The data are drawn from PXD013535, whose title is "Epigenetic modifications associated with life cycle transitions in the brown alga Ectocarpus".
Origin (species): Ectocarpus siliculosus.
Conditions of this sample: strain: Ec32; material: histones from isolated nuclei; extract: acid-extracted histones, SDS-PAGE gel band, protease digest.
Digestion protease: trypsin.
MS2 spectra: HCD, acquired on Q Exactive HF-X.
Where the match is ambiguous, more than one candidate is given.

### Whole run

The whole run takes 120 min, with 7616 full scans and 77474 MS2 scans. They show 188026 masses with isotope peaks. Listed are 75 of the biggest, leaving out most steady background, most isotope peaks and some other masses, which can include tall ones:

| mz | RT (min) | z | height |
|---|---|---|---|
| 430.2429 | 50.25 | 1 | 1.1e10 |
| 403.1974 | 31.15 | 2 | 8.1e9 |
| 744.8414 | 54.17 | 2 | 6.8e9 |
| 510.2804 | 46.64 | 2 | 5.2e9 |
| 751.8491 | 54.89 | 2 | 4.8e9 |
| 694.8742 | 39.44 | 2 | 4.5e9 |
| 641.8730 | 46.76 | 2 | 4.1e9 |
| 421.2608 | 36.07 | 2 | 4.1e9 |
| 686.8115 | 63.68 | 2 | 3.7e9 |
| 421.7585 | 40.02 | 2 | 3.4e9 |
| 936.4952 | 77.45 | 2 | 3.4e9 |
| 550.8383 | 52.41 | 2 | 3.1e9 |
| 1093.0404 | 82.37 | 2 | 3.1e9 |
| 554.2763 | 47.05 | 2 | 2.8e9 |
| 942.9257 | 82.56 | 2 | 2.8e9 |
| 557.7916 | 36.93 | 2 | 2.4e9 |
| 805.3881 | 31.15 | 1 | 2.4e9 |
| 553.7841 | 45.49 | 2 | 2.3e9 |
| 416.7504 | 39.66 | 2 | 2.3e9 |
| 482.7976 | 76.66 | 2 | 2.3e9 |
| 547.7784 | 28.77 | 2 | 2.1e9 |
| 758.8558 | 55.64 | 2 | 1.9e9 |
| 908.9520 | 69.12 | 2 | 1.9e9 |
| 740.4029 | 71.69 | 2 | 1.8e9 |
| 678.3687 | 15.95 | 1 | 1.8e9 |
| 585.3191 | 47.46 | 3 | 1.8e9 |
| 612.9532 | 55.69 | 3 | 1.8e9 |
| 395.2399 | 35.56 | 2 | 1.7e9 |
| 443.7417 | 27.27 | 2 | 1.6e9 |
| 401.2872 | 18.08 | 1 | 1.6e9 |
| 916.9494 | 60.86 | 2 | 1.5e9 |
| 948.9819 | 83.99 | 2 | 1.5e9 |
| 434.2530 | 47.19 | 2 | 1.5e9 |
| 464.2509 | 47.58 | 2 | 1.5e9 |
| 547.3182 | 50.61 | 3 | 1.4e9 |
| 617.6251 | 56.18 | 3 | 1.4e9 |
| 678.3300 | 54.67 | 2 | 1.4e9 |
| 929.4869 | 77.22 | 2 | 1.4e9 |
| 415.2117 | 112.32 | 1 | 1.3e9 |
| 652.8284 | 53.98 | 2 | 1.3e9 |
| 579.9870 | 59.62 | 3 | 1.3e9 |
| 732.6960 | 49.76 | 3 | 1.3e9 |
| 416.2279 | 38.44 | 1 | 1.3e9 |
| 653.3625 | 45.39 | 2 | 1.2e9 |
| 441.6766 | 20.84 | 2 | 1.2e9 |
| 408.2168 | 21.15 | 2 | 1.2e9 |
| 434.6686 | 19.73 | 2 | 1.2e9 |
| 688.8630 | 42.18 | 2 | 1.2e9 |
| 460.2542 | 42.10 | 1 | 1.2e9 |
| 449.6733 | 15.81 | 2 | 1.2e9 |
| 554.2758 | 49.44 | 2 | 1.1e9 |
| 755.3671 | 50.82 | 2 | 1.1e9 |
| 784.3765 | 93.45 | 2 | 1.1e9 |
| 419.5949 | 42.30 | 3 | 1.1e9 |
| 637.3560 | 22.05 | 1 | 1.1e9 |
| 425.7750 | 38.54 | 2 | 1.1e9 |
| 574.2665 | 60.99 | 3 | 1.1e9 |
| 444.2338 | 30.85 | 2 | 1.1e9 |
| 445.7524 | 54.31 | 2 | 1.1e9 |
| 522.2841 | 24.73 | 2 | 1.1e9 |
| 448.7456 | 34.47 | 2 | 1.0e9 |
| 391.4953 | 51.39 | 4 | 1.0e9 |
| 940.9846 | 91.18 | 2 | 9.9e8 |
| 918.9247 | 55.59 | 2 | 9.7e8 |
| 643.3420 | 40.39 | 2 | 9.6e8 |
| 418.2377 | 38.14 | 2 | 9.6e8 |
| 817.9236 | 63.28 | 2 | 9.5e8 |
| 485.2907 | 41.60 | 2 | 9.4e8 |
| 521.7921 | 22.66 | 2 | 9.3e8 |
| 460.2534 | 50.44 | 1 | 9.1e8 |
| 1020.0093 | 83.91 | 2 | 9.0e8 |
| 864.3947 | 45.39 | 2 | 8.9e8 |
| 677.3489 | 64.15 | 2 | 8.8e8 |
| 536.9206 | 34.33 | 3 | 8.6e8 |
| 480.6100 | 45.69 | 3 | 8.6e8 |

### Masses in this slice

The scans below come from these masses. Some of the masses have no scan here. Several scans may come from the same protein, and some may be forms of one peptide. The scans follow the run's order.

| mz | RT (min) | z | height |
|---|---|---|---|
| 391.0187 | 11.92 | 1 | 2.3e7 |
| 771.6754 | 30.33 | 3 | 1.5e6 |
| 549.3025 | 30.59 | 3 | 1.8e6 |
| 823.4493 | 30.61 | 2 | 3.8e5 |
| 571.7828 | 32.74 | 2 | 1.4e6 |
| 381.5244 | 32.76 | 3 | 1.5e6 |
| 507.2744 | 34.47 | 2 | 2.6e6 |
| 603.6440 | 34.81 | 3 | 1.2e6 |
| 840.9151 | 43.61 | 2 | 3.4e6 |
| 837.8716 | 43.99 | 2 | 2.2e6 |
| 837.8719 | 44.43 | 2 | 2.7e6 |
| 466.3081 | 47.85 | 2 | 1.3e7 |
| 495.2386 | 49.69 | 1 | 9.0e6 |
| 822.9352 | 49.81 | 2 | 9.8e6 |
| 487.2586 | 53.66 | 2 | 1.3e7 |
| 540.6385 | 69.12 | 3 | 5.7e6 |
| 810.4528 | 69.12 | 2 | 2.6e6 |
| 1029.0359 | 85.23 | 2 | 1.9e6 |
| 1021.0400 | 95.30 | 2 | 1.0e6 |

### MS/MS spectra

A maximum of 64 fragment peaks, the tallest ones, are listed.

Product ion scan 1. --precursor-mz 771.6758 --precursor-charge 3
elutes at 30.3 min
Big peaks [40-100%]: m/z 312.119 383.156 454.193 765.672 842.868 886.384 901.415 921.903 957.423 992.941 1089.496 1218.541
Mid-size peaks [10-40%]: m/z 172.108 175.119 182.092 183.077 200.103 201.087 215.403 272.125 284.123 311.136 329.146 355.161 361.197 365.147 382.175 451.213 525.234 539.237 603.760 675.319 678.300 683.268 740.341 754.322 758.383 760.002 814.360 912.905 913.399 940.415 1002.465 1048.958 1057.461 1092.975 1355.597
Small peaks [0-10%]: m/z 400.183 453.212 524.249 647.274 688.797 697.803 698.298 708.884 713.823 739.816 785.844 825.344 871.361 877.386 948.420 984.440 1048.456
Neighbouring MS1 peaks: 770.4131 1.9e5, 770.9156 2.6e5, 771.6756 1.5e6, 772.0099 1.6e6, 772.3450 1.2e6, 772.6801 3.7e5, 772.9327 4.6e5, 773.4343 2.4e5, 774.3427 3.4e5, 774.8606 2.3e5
Suggested sequence: QAEAAASGGGSAHESTPEGQEWR (confidence 99%)
Source protein: aspartate--tRNA ligase (ASPRS, D7FT77)
Assigned peaks:
- y7, 901.42
- y18++, 921.90
- y17++, 886.38
- b4-NH3, 383.16
- y19++, 957.42
- y9, 1089.50
- b3-NH3, 312.12
- p-H2O+++, 765.67
- y16++, 842.87
- b5-NH3, 454.19
- y10, 1218.54
- y20++, 992.94
- b2, 200.10
- y21++, 1057.46
- a2, 172.11
- y11++, 678.30
- y5, 675.32
- b3, 329.15
- b2-NH3, 183.08
- y8, 1002.47
- y2, 361.20
- int(AE), 201.09
- b2-H2O, 182.09
- y11, 1355.60
- y1, 175.12
- b14-H2O++, 603.76
- y21-NH3++, 1048.96
- b6-NH3, 525.23
- b12-H2O, 940.42
- b4-H2O, 382.18
- b3-H2O, 311.14
- y18-NH3++, 913.40
- y15++, 814.36
- b13-H2O++, 539.24
- y7++, 451.21
- y22++, 1092.98
- y18-H2O++, 912.91
- int(AEA), 272.13
- int(PEG), 284.12
- y21-H2O++, 1048.46
- y17-H2O++, 877.39
- b15-H2O++, 647.27
- b5-H2O, 453.21
- y14++, 785.84
- b4, 400.18
- y12++, 713.82
- y19-H2O++, 948.42
- b16-NH3++, 698.30
- b6-H2O, 524.25
- b16-H2O++, 697.80

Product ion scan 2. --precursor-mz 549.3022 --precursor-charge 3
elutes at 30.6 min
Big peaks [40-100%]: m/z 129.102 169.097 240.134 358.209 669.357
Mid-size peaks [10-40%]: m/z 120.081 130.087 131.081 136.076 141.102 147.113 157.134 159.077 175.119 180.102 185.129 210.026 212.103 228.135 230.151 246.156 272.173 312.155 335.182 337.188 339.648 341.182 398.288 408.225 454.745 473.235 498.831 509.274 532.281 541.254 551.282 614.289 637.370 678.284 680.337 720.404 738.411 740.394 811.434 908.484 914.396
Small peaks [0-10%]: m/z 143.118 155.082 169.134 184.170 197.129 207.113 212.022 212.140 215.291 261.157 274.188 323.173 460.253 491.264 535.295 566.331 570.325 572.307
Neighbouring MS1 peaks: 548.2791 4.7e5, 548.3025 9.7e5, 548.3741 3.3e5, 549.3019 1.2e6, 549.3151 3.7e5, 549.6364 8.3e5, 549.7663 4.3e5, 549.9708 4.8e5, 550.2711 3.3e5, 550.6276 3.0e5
Suggested sequence: TKPAPAATPAAPVDPNK (confidence 99%)
Source protein: aspartate--tRNA ligase (ASPRS, D7FT77)
Assigned peaks:
- y1-H2O, 129.10
- y6, 669.36
- y3, 358.21
- int(PA), 169.10
- int(APA), 240.13
- y9, 908.48
- y11-NH3++, 532.28
- y7, 740.39
- y9++, 454.75
- int(PA-CO), 141.10
- y6++, 335.18
- b8, 738.41
- y1, 147.11
- int(PVD), 312.16
- b7, 637.37
- y3-NH3, 341.18
- y8, 811.43
- b2, 230.15
- int(PAAPVD), 551.28
- int(PAPAA), 408.23
- int(PAPAAT), 509.27
- y1-NH3, 130.09
- int(PAPA), 337.19
- y4, 473.24
- y2++, 131.08
- b8-H2O, 720.40
- int(PN), 212.10
- b2-H2O, 212.14
- b6, 566.33
- int(PV-CO), 169.13
- y2, 261.16
- int(PV), 197.13
- y5, 572.31

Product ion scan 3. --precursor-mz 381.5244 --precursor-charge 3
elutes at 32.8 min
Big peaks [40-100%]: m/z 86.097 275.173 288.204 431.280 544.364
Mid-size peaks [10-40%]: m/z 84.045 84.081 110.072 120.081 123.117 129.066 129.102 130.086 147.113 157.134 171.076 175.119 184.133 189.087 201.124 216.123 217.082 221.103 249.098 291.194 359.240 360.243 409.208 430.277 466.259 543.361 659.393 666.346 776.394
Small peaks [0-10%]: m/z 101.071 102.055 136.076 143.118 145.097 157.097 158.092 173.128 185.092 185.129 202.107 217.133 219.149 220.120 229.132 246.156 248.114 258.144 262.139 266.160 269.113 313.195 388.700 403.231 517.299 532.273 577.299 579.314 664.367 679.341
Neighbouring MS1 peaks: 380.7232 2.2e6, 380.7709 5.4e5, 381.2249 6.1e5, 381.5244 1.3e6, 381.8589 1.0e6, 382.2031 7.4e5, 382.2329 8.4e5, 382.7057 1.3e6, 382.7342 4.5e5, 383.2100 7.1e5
Suggested sequence: TQHPFEDLR (confidence 99%)
Source protein: aspartate--tRNA ligase (ASPRS, D7FT77)
Assigned peaks:
- immonium L/I, 86.10
- y2, 288.20
- y1, 175.12
- immonium F, 120.08
- immonium H, 110.07
- y6, 776.39
- immonium E-H2O, 84.05
- immonium E, 102.06
- y5, 679.34
- y4, 532.27
- immonium Q, 101.07
- y3, 403.23
- y6++, 388.70
- y1-NH3, 158.09

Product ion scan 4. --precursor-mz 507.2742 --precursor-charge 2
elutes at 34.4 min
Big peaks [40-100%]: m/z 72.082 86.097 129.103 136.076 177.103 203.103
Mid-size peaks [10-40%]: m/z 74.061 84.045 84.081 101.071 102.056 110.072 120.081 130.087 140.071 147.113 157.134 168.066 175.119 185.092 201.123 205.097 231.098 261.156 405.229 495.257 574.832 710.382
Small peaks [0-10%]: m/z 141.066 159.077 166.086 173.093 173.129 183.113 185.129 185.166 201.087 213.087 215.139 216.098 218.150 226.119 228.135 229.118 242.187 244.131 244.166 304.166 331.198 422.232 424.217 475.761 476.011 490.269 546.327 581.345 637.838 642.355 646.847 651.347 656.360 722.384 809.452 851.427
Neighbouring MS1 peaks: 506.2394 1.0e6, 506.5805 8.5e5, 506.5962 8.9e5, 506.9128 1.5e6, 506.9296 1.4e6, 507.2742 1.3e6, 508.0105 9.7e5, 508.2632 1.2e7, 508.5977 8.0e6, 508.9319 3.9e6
Suggested sequence: GFVEIHSPK (confidence 99%)
Source protein: aspartate--tRNA ligase (ASPRS, D7FT77)
Assigned peaks:
- y1-H2O, 129.10
- immonium V, 72.08
- immonium L/I, 86.10
- a2, 177.10
- immonium K-NH3, 84.08
- immonium F, 120.08
- y1, 147.11
- immonium H, 110.07
- b2, 205.10
- y1-NH3, 130.09
- immonium E, 102.06
- immonium E-H2O, 84.05
- y6, 710.38
- y7++, 405.23
- y3, 331.20
- y7, 809.45
- y4-NH3++, 226.12
- y2, 244.17
- b3, 304.17
- y5, 581.35
Probable co-eluting peptide: TEEALKEAGVAYNK (3+), giving b2 231.10, y2 261.16, y3 424.22, y4 495.26, y6 651.35, y7 722.38, y8 851.43

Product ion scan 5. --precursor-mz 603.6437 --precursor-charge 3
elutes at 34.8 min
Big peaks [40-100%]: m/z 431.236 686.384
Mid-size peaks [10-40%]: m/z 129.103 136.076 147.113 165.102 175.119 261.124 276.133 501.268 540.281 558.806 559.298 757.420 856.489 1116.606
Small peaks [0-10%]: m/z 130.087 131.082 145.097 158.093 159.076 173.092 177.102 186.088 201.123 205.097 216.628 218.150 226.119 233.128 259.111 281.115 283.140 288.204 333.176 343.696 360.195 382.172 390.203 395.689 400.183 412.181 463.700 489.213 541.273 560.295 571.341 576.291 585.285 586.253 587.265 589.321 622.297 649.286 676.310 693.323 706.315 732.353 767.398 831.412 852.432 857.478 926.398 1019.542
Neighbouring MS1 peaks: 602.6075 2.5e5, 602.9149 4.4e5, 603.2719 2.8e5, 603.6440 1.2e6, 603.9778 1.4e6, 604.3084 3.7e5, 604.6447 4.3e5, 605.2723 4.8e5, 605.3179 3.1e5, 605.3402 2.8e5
Suggested sequence: FQSTTGAPYVAPGQEKK (confidence 99%)
Source protein: aspartate--tRNA ligase (ASPRS, D7FT77)
Assigned peaks:
- y6, 686.38
- y1-H2O, 129.10
- y7, 757.42
- y10, 1116.61
- immonium Y, 136.08
- y1, 147.11
- int(PGQEK), 540.28
- b2, 276.13
- y10++, 558.81
- y8, 856.49
- y6++, 343.70
- b2-NH3, 259.11
- y1-NH3, 130.09
- b7, 693.32
- int(PGQ), 283.14
- int(GAP), 226.12
- int(PGQE), 412.18
- y15++, 767.40

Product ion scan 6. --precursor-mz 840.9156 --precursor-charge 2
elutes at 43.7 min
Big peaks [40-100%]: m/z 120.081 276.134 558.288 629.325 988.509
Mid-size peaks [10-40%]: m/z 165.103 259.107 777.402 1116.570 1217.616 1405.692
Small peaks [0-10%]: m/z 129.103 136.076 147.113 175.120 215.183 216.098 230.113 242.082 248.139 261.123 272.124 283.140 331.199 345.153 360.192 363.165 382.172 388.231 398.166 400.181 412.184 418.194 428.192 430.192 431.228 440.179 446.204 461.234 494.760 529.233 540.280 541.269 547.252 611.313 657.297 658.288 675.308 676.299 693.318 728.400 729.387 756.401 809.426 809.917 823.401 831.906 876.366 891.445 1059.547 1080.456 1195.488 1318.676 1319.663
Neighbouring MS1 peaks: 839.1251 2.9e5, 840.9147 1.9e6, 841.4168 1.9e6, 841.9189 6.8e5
Relative to scan 5, the neutral mass is about 128.09 Da lighter. The peaks in common include scan 5's b2, b7 and y1. Shifted by that mass, divided by the ion's charge: scan 5's y6 to 558.29 (y5 here), y7 to 629.33 (y6 here), y8 to 728.40 (y7 here), y10 to 988.51 (y9 here), y10++ to 494.76 (y9++ here).
Suggested sequence: FQSTTGAPYVAPGQEK (confidence 99%)
Source protein: aspartate--tRNA ligase (ASPRS, D7FT77)
Assigned peaks:
- y5, 558.29
- y9, 988.51
- immonium F, 120.08
- b2, 276.13
- y6, 629.33
- b14, 1405.69
- y11, 1116.57
- y12, 1217.62
- b2-NH3, 259.11
- y7, 728.40
- b3, 363.17
- y10, 1059.55
- y1-H2O, 129.10
- int(PGQE), 412.18
- y13, 1318.68
- y1, 147.11
- b5-H2O, 547.25
- y4, 461.23
- int(PGQ), 283.14
- b3-H2O, 345.15
- b7-H2O, 675.31
- b4-H2O, 446.20
- y5-H2O, 540.28
- int(QS), 216.10
- immonium Y, 136.08
- b7, 693.32
- y9++, 494.76
- int(APYV), 431.23
- int(QSTT), 418.19
- y6-H2O, 611.31
- int(PY), 261.12
- int(TGA), 230.11
- p-H2O++, 831.91
- y5-NH3, 541.27
- int(PYV), 360.19
- a2, 248.14
- b7-NH3, 676.30
- y8, 891.45

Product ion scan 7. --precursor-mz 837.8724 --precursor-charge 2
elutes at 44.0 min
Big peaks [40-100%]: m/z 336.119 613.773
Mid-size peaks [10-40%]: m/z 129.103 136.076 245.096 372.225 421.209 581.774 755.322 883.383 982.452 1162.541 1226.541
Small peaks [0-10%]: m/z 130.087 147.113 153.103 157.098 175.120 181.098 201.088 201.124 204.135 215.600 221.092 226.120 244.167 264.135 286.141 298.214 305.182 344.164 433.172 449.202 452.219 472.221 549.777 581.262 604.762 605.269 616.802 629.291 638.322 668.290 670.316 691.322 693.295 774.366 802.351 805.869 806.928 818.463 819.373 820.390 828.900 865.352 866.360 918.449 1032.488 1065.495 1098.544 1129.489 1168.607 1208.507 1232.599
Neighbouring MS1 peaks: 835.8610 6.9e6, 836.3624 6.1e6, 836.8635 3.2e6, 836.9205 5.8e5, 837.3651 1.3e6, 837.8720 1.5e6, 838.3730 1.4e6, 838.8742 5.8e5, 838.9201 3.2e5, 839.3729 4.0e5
Suggested sequence: YGDLPM[Oxidation]VQSSEM[Oxidation]TGK (confidence 99%)
Source protein: aspartate--tRNA ligase (ASPRS, D7FT77)
Assigned peaks:
- b3, 336.12
- y11++, 613.77
- y11, 1226.54
- y11-CH4SO, 1162.54
- y11-CH4SO++, 581.77
- a4, 421.21
- immonium Y, 136.08
- int(PM[Oxidation]), 245.10
- y9, 982.45
- y7, 755.32
- y8, 883.38
- y1-H2O, 129.10
- y2, 204.14
- int(PM[Oxidation]V), 344.16
- y6, 668.29
- y1, 147.11
- y8-NH3, 866.36
- b4, 449.20
- y4, 452.22
- b2, 221.09
- y3, 305.18
- y12++, 670.32
- int(PM[Oxidation]VQ), 472.22
- y10, 1129.49
- p-CH4SO++, 805.87
- y7-CH4SO, 691.32
- y9-CH4SO, 918.45
- y10-CH4SO, 1065.50
- y5, 581.26
- y11-H2O++ isotope, 605.27
- y1-NH3, 130.09
- int(GDL), 286.14
- b6, 693.30
- y11-H2O++, 604.76
- b6-CH4SO, 629.29

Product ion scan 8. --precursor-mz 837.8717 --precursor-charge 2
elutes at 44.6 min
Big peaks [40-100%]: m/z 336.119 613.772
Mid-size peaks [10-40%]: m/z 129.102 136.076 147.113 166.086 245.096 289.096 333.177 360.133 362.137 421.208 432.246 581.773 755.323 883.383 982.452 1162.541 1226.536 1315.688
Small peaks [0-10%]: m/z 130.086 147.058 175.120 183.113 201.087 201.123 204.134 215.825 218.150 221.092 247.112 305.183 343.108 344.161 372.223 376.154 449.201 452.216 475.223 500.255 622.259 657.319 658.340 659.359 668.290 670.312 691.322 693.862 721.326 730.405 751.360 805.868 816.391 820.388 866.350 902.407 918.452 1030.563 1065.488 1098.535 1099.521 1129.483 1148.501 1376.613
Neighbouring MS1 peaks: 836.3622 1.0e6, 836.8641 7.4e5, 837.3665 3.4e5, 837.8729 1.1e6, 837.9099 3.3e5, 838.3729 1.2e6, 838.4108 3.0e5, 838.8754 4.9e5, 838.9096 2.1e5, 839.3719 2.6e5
The same precursor as scan 7. Shared peaks include that scan's y6, y7, y8, y9, y10, y11, y11++ and y12++.
Suggested sequence: YGDLPM[Oxidation]VQSSEM[Oxidation]TGK (confidence 99%)
Source protein: aspartate--tRNA ligase (ASPRS, D7FT77)
Assigned peaks:
- b3, 336.12
- y11++, 613.77
- y11, 1226.54
- y11-CH4SO, 1162.54
- immonium Y, 136.08
- y11-CH4SO++, 581.77
- a4, 421.21
- y1-H2O, 129.10
- y7, 755.32
- y9, 982.45
- y8, 883.38
- int(PM[Oxidation]), 245.10
- y1, 147.11
- b8-H2O, 902.41
- y2, 204.13
- int(M[Oxidation]V), 247.11
- b4, 449.20
- int(PM[Oxidation]V), 344.16
- y8-NH3, 866.35
- y9-CH4SO, 918.45
- b2, 221.09
- y3, 305.18
- y1-NH3, 130.09
- y6, 668.29
- y7-CH4SO, 691.32
- p-CH4SO++, 805.87
- y12++, 670.31
- y10-CH4SO, 1065.49
- y4, 452.22
- y10, 1129.48

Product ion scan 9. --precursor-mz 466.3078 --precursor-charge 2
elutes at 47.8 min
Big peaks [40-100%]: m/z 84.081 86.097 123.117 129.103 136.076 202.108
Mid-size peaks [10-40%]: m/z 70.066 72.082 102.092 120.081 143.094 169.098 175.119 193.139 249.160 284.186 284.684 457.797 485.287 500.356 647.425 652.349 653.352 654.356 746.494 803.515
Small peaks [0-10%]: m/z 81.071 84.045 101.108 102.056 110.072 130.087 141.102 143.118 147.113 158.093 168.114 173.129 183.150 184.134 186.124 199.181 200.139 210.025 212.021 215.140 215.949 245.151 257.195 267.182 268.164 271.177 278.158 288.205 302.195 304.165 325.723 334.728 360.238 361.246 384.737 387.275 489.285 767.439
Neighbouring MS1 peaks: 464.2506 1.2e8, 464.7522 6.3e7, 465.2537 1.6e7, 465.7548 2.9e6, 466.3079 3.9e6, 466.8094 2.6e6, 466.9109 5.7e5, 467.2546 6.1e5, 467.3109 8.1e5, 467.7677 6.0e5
Suggested sequence: KGVFLVLR (confidence 99%)
Source protein: aspartate--tRNA ligase (ASPRS, D7FT77)
Assigned peaks:
- immonium K-NH3, 84.08
- immonium L/I, 86.10
- y7, 803.52
- y1, 175.12
- y5, 647.43
- immonium V, 72.08
- p-NH3++, 457.80
- immonium F, 120.08
- y4, 500.36
- b2-NH3, 169.10
- y6, 746.49
- b2, 186.12
- a1, 101.11
- y3, 387.28
- b3-H2O, 267.18
- b3-NH3, 268.16
- y2-NH3, 271.18
- y2, 288.21
- y1-NH3, 158.09
- int(GVF), 304.17
- a3, 257.20
- b2-H2O, 168.11

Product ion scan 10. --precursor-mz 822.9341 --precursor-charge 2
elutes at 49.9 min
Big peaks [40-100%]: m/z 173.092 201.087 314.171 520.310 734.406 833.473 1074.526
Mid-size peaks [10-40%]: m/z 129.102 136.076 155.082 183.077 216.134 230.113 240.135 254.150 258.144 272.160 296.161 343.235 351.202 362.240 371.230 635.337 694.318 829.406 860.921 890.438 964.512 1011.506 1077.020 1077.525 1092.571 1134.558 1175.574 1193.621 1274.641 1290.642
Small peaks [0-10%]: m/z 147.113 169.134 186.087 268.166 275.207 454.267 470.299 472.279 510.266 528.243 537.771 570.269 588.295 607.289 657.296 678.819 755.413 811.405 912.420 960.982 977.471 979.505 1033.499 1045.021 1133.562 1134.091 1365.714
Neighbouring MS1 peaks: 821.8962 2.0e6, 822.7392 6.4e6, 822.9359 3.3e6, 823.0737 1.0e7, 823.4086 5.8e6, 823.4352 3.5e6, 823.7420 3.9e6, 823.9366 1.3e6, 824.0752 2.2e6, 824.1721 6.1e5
Suggested sequence: GTLVVTPSPVSGC[Propionamide]TQK (confidence 70%); alternatively another sequence or form (confidence 30%)
Source protein: aspartate--tRNA ligase (ASPRS, D7FT77), if the peptide is right
Assigned peaks:
- y10, 1074.53
- b3-H2O, 254.15
- y11, 1175.57
- b4, 371.23
- y1-H2O, 129.10
- b3, 272.16
- y8, 890.44
- y12, 1274.64
- a4, 343.24
- y2-NH3, 258.14
- y6, 694.32
- y1, 147.11
- y10++, 537.77
- y11++, 588.30
- y5, 607.29
- b5, 470.30
- y9, 977.47

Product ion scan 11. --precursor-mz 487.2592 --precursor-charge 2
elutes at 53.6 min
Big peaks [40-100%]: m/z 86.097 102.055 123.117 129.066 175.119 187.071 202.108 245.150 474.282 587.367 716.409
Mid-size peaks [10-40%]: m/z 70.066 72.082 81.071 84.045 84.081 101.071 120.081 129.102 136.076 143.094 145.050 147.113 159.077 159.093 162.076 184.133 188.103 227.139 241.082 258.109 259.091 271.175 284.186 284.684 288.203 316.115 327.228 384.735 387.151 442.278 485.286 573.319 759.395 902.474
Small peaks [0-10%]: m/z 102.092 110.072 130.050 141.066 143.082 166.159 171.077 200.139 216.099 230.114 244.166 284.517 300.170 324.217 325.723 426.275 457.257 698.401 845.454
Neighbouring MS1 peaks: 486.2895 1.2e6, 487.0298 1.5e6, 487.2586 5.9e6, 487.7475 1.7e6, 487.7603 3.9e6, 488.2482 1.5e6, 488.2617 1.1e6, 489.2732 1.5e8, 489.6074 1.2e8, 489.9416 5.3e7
Suggested sequence: AGEEIWLR (confidence 99%)
Source protein: aspartate--tRNA ligase (ASPRS, D7FT77)
Assigned peaks:
- y3, 474.28
- immonium L/I, 86.10
- y1, 175.12
- b2, 129.07
- immonium E, 102.06
- y4, 587.37
- y5, 716.41
- immonium W, 159.09
- y2, 288.20
- b3, 258.11
- a2, 101.07
- int(GEE), 316.12
- b4, 387.15
- y7, 902.47
- immonium E-H2O, 84.05
- y2-NH3, 271.18
- y6, 845.45
- y5-H2O, 698.40
- a3, 230.11
- y3-NH3, 457.26

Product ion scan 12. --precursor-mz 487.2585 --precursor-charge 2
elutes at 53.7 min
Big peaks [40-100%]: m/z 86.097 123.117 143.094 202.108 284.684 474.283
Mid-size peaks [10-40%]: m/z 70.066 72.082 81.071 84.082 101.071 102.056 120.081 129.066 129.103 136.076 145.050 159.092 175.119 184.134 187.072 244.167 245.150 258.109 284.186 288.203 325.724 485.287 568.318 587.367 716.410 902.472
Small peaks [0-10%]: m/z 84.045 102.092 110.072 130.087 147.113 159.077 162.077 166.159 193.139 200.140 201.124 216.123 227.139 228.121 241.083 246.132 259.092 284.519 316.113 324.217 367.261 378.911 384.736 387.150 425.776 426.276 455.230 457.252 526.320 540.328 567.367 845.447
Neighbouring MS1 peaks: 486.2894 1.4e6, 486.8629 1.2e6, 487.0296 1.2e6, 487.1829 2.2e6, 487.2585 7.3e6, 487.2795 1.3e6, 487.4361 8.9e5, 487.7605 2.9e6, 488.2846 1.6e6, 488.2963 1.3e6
Same precursor as scan 11 and at about the same time. The peaks in common include that scan's b4, y1, y2, y3, y4, y5, y6 and y7.
Suggested sequence: AGEEIWLR (confidence 99%)
Source protein: aspartate--tRNA ligase (ASPRS, D7FT77)
Assigned peaks:
- immonium L/I, 86.10
- y3, 474.28
- b2, 129.07
- y4, 587.37
- y1, 175.12
- y5, 716.41
- immonium E, 102.06
- y2, 288.20
- b3, 258.11
- immonium W, 159.09
- a2, 101.07
- y7, 902.47
- b4, 387.15
- y6, 845.45
- int(GEE), 316.11
- immonium E-H2O, 84.05
- y3-NH3, 457.25

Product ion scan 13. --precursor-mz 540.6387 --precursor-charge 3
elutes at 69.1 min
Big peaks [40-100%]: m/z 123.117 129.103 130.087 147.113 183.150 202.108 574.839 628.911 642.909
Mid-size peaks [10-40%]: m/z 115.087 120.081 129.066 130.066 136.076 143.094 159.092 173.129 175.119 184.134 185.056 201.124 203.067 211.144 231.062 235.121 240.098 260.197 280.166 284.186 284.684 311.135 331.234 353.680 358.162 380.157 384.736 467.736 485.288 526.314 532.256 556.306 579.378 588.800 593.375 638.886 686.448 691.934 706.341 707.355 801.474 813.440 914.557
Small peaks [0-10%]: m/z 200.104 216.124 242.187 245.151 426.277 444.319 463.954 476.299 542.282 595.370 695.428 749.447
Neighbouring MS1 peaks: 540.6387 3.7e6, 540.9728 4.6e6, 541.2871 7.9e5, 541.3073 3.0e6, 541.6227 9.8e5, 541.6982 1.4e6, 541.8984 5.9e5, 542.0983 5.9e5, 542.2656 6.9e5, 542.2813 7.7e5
Suggested sequence: DDLKPHIDELLALK (confidence 99%)
Source protein: aspartate--tRNA ligase (ASPRS, D7FT77)
Assigned peaks:
- y1-H2O, 129.10
- y1, 147.11
- y10++, 574.84
- y1-NH3, 130.09
- b9++, 532.26
- y7, 801.47
- b10++, 588.80
- a2, 203.07
- b2, 231.06
- y9++, 526.31
- y2, 260.20
- y3, 331.23
- y8, 914.56
- y11++, 638.89
- b8++, 467.74
- b6++, 353.68
- int(IDE), 358.16
- y6, 686.45
- y12+++, 463.95
- y4, 444.32
- int(LKPH), 476.30
- y12++, 695.43
- y2-H2O, 242.19

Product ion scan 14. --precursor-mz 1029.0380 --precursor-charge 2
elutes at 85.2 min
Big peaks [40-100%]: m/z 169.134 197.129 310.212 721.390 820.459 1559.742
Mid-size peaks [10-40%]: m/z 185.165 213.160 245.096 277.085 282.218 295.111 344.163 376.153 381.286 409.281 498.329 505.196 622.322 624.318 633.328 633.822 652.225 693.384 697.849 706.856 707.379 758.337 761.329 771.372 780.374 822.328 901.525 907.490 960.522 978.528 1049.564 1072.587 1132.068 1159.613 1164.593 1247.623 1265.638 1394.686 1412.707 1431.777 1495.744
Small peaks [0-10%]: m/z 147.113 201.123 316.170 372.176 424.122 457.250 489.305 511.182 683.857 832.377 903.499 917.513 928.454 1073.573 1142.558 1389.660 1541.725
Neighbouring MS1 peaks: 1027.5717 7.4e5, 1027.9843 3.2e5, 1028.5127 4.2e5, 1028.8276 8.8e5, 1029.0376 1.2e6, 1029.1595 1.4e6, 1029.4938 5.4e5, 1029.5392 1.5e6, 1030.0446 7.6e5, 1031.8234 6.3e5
Suggested sequence: IEEIHVVSAADTFM[Oxidation]PVIVA (confidence 99%)
Source protein: aspartate--tRNA ligase (ASPRS, D7FT77)
Assigned peaks:
- int(PV-CO), 169.13
- int(PV), 197.13
- b14, 1559.74
- int(PVI), 310.21
- b7, 820.46
- b6, 721.39
- y5, 498.33
- b13, 1412.71
- b12-H2O++, 624.32
- b14++, 780.37
- b10, 1049.56
- int(VI), 213.16
- int(M[Oxidation]PV), 344.16
- int(M[Oxidation]P), 245.10
- b12, 1265.64
- b11, 1164.59
- int(PVIV), 409.28
- b13-H2O++, 697.85
- b5, 622.32
- b12++, 633.33
- int(VI-CO), 185.17
- b14-CH4SO, 1495.74
- b9-H2O, 960.52
- b12-H2O, 1247.62
- b14-H2O++, 771.37
- b13-H2O, 1394.69
- b9, 978.53
- b8, 907.49
- int(FM[Oxidation]), 295.11
- b13++, 706.86
- int(M[Oxidation]PVI), 457.25
- b3, 372.18
- b14-H2O, 1541.73

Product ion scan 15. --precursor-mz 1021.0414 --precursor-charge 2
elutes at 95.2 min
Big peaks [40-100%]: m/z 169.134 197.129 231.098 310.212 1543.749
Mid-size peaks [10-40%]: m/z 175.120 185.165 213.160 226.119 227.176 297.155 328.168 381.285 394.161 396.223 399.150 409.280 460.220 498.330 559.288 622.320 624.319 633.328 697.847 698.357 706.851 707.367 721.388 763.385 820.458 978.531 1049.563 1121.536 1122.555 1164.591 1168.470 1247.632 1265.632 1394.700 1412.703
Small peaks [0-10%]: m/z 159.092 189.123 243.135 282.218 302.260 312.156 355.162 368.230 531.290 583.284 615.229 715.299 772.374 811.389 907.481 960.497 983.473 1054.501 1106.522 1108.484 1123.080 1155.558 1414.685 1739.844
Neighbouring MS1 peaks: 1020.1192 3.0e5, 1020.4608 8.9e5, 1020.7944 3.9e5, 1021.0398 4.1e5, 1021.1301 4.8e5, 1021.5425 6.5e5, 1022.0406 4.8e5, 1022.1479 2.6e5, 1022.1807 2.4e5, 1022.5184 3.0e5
Against scan 14, this peptide measures about 15.99 Da lighter. Shared peaks include that scan's b9, b10, b11, b12, b12++, b13, b13++ and y5. Shifted by that mass, divided by the ion's charge: scan 14's b14 to 1543.75, b14++ to 772.37.
Suggested sequence: IEEIHVVSAADTFMPVIVA (confidence 99%)
Source protein: aspartate--tRNA ligase (ASPRS, D7FT77)
Assigned peaks:
- int(PVI), 310.21
- b14, 1543.75
- b13, 1412.70
- b6, 721.39
- b12++, 633.33
- y5, 498.33
- b7, 820.46
- b12-H2O++, 624.32
- b12, 1265.63
- b13-H2O, 1394.70
- int(PVIV), 409.28
- int(MPV), 328.17
- b12-H2O, 1247.63
- b5, 622.32
- b11, 1164.59
- b13-H2O++, 697.85
- b10, 1049.56
- b9, 978.53
- b13++, 706.85
- b14-H2O++, 763.39
- b2, 243.14
- b8, 907.48
- b14++, 772.37
- b16, 1739.84
- y2, 189.12

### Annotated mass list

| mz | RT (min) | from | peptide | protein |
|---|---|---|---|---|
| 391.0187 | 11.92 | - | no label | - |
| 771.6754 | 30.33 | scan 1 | QAEAAASGGGSAHESTPEGQEWR | ASPRS |
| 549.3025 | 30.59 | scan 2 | TKPAPAATPAAPVDPNK | ASPRS |
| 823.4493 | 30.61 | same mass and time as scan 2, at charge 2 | TKPAPAATPAAPVDPNK | ASPRS |
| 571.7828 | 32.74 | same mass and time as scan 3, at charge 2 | TQHPFEDLR | ASPRS |
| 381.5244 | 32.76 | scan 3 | TQHPFEDLR | ASPRS |
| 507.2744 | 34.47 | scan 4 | GFVEIHSPK | ASPRS |
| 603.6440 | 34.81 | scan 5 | FQSTTGAPYVAPGQEKK | ASPRS |
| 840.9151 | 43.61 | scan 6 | FQSTTGAPYVAPGQEK | ASPRS |
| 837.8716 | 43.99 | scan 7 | YGDLPM[Oxidation]VQSSEM[Oxidation]TGK | ASPRS |
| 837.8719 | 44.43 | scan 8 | YGDLPM[Oxidation]VQSSEM[Oxidation]TGK | ASPRS |
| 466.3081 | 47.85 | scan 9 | KGVFLVLR | ASPRS |
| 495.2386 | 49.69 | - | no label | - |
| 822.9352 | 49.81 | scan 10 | GTLVVTPSPVSGC[Propionamide]TQK (uncertain) | ASPRS, if the peptide is right |
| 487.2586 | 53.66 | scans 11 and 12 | AGEEIWLR | ASPRS |
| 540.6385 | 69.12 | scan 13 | DDLKPHIDELLALK | ASPRS |
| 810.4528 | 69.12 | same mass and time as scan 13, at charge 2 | DDLKPHIDELLALK | ASPRS |
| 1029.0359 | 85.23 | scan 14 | IEEIHVVSAADTFM[Oxidation]PVIVA | ASPRS |
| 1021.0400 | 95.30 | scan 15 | IEEIHVVSAADTFMPVIVA | ASPRS |

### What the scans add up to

- Scans 1, 2, 3, 4, 5, 6, 7, 8, 9, 11, 12, 13, 14 and 15: 11 peptides of aspartate--tRNA ligase (ASPRS, D7FT77). These scans cover residues 32-45, 48-81, 111-148, 161-168, 179-186, 244-262, 326-334 and 443-451 of its 614 residues. Scan 10 may belong here too.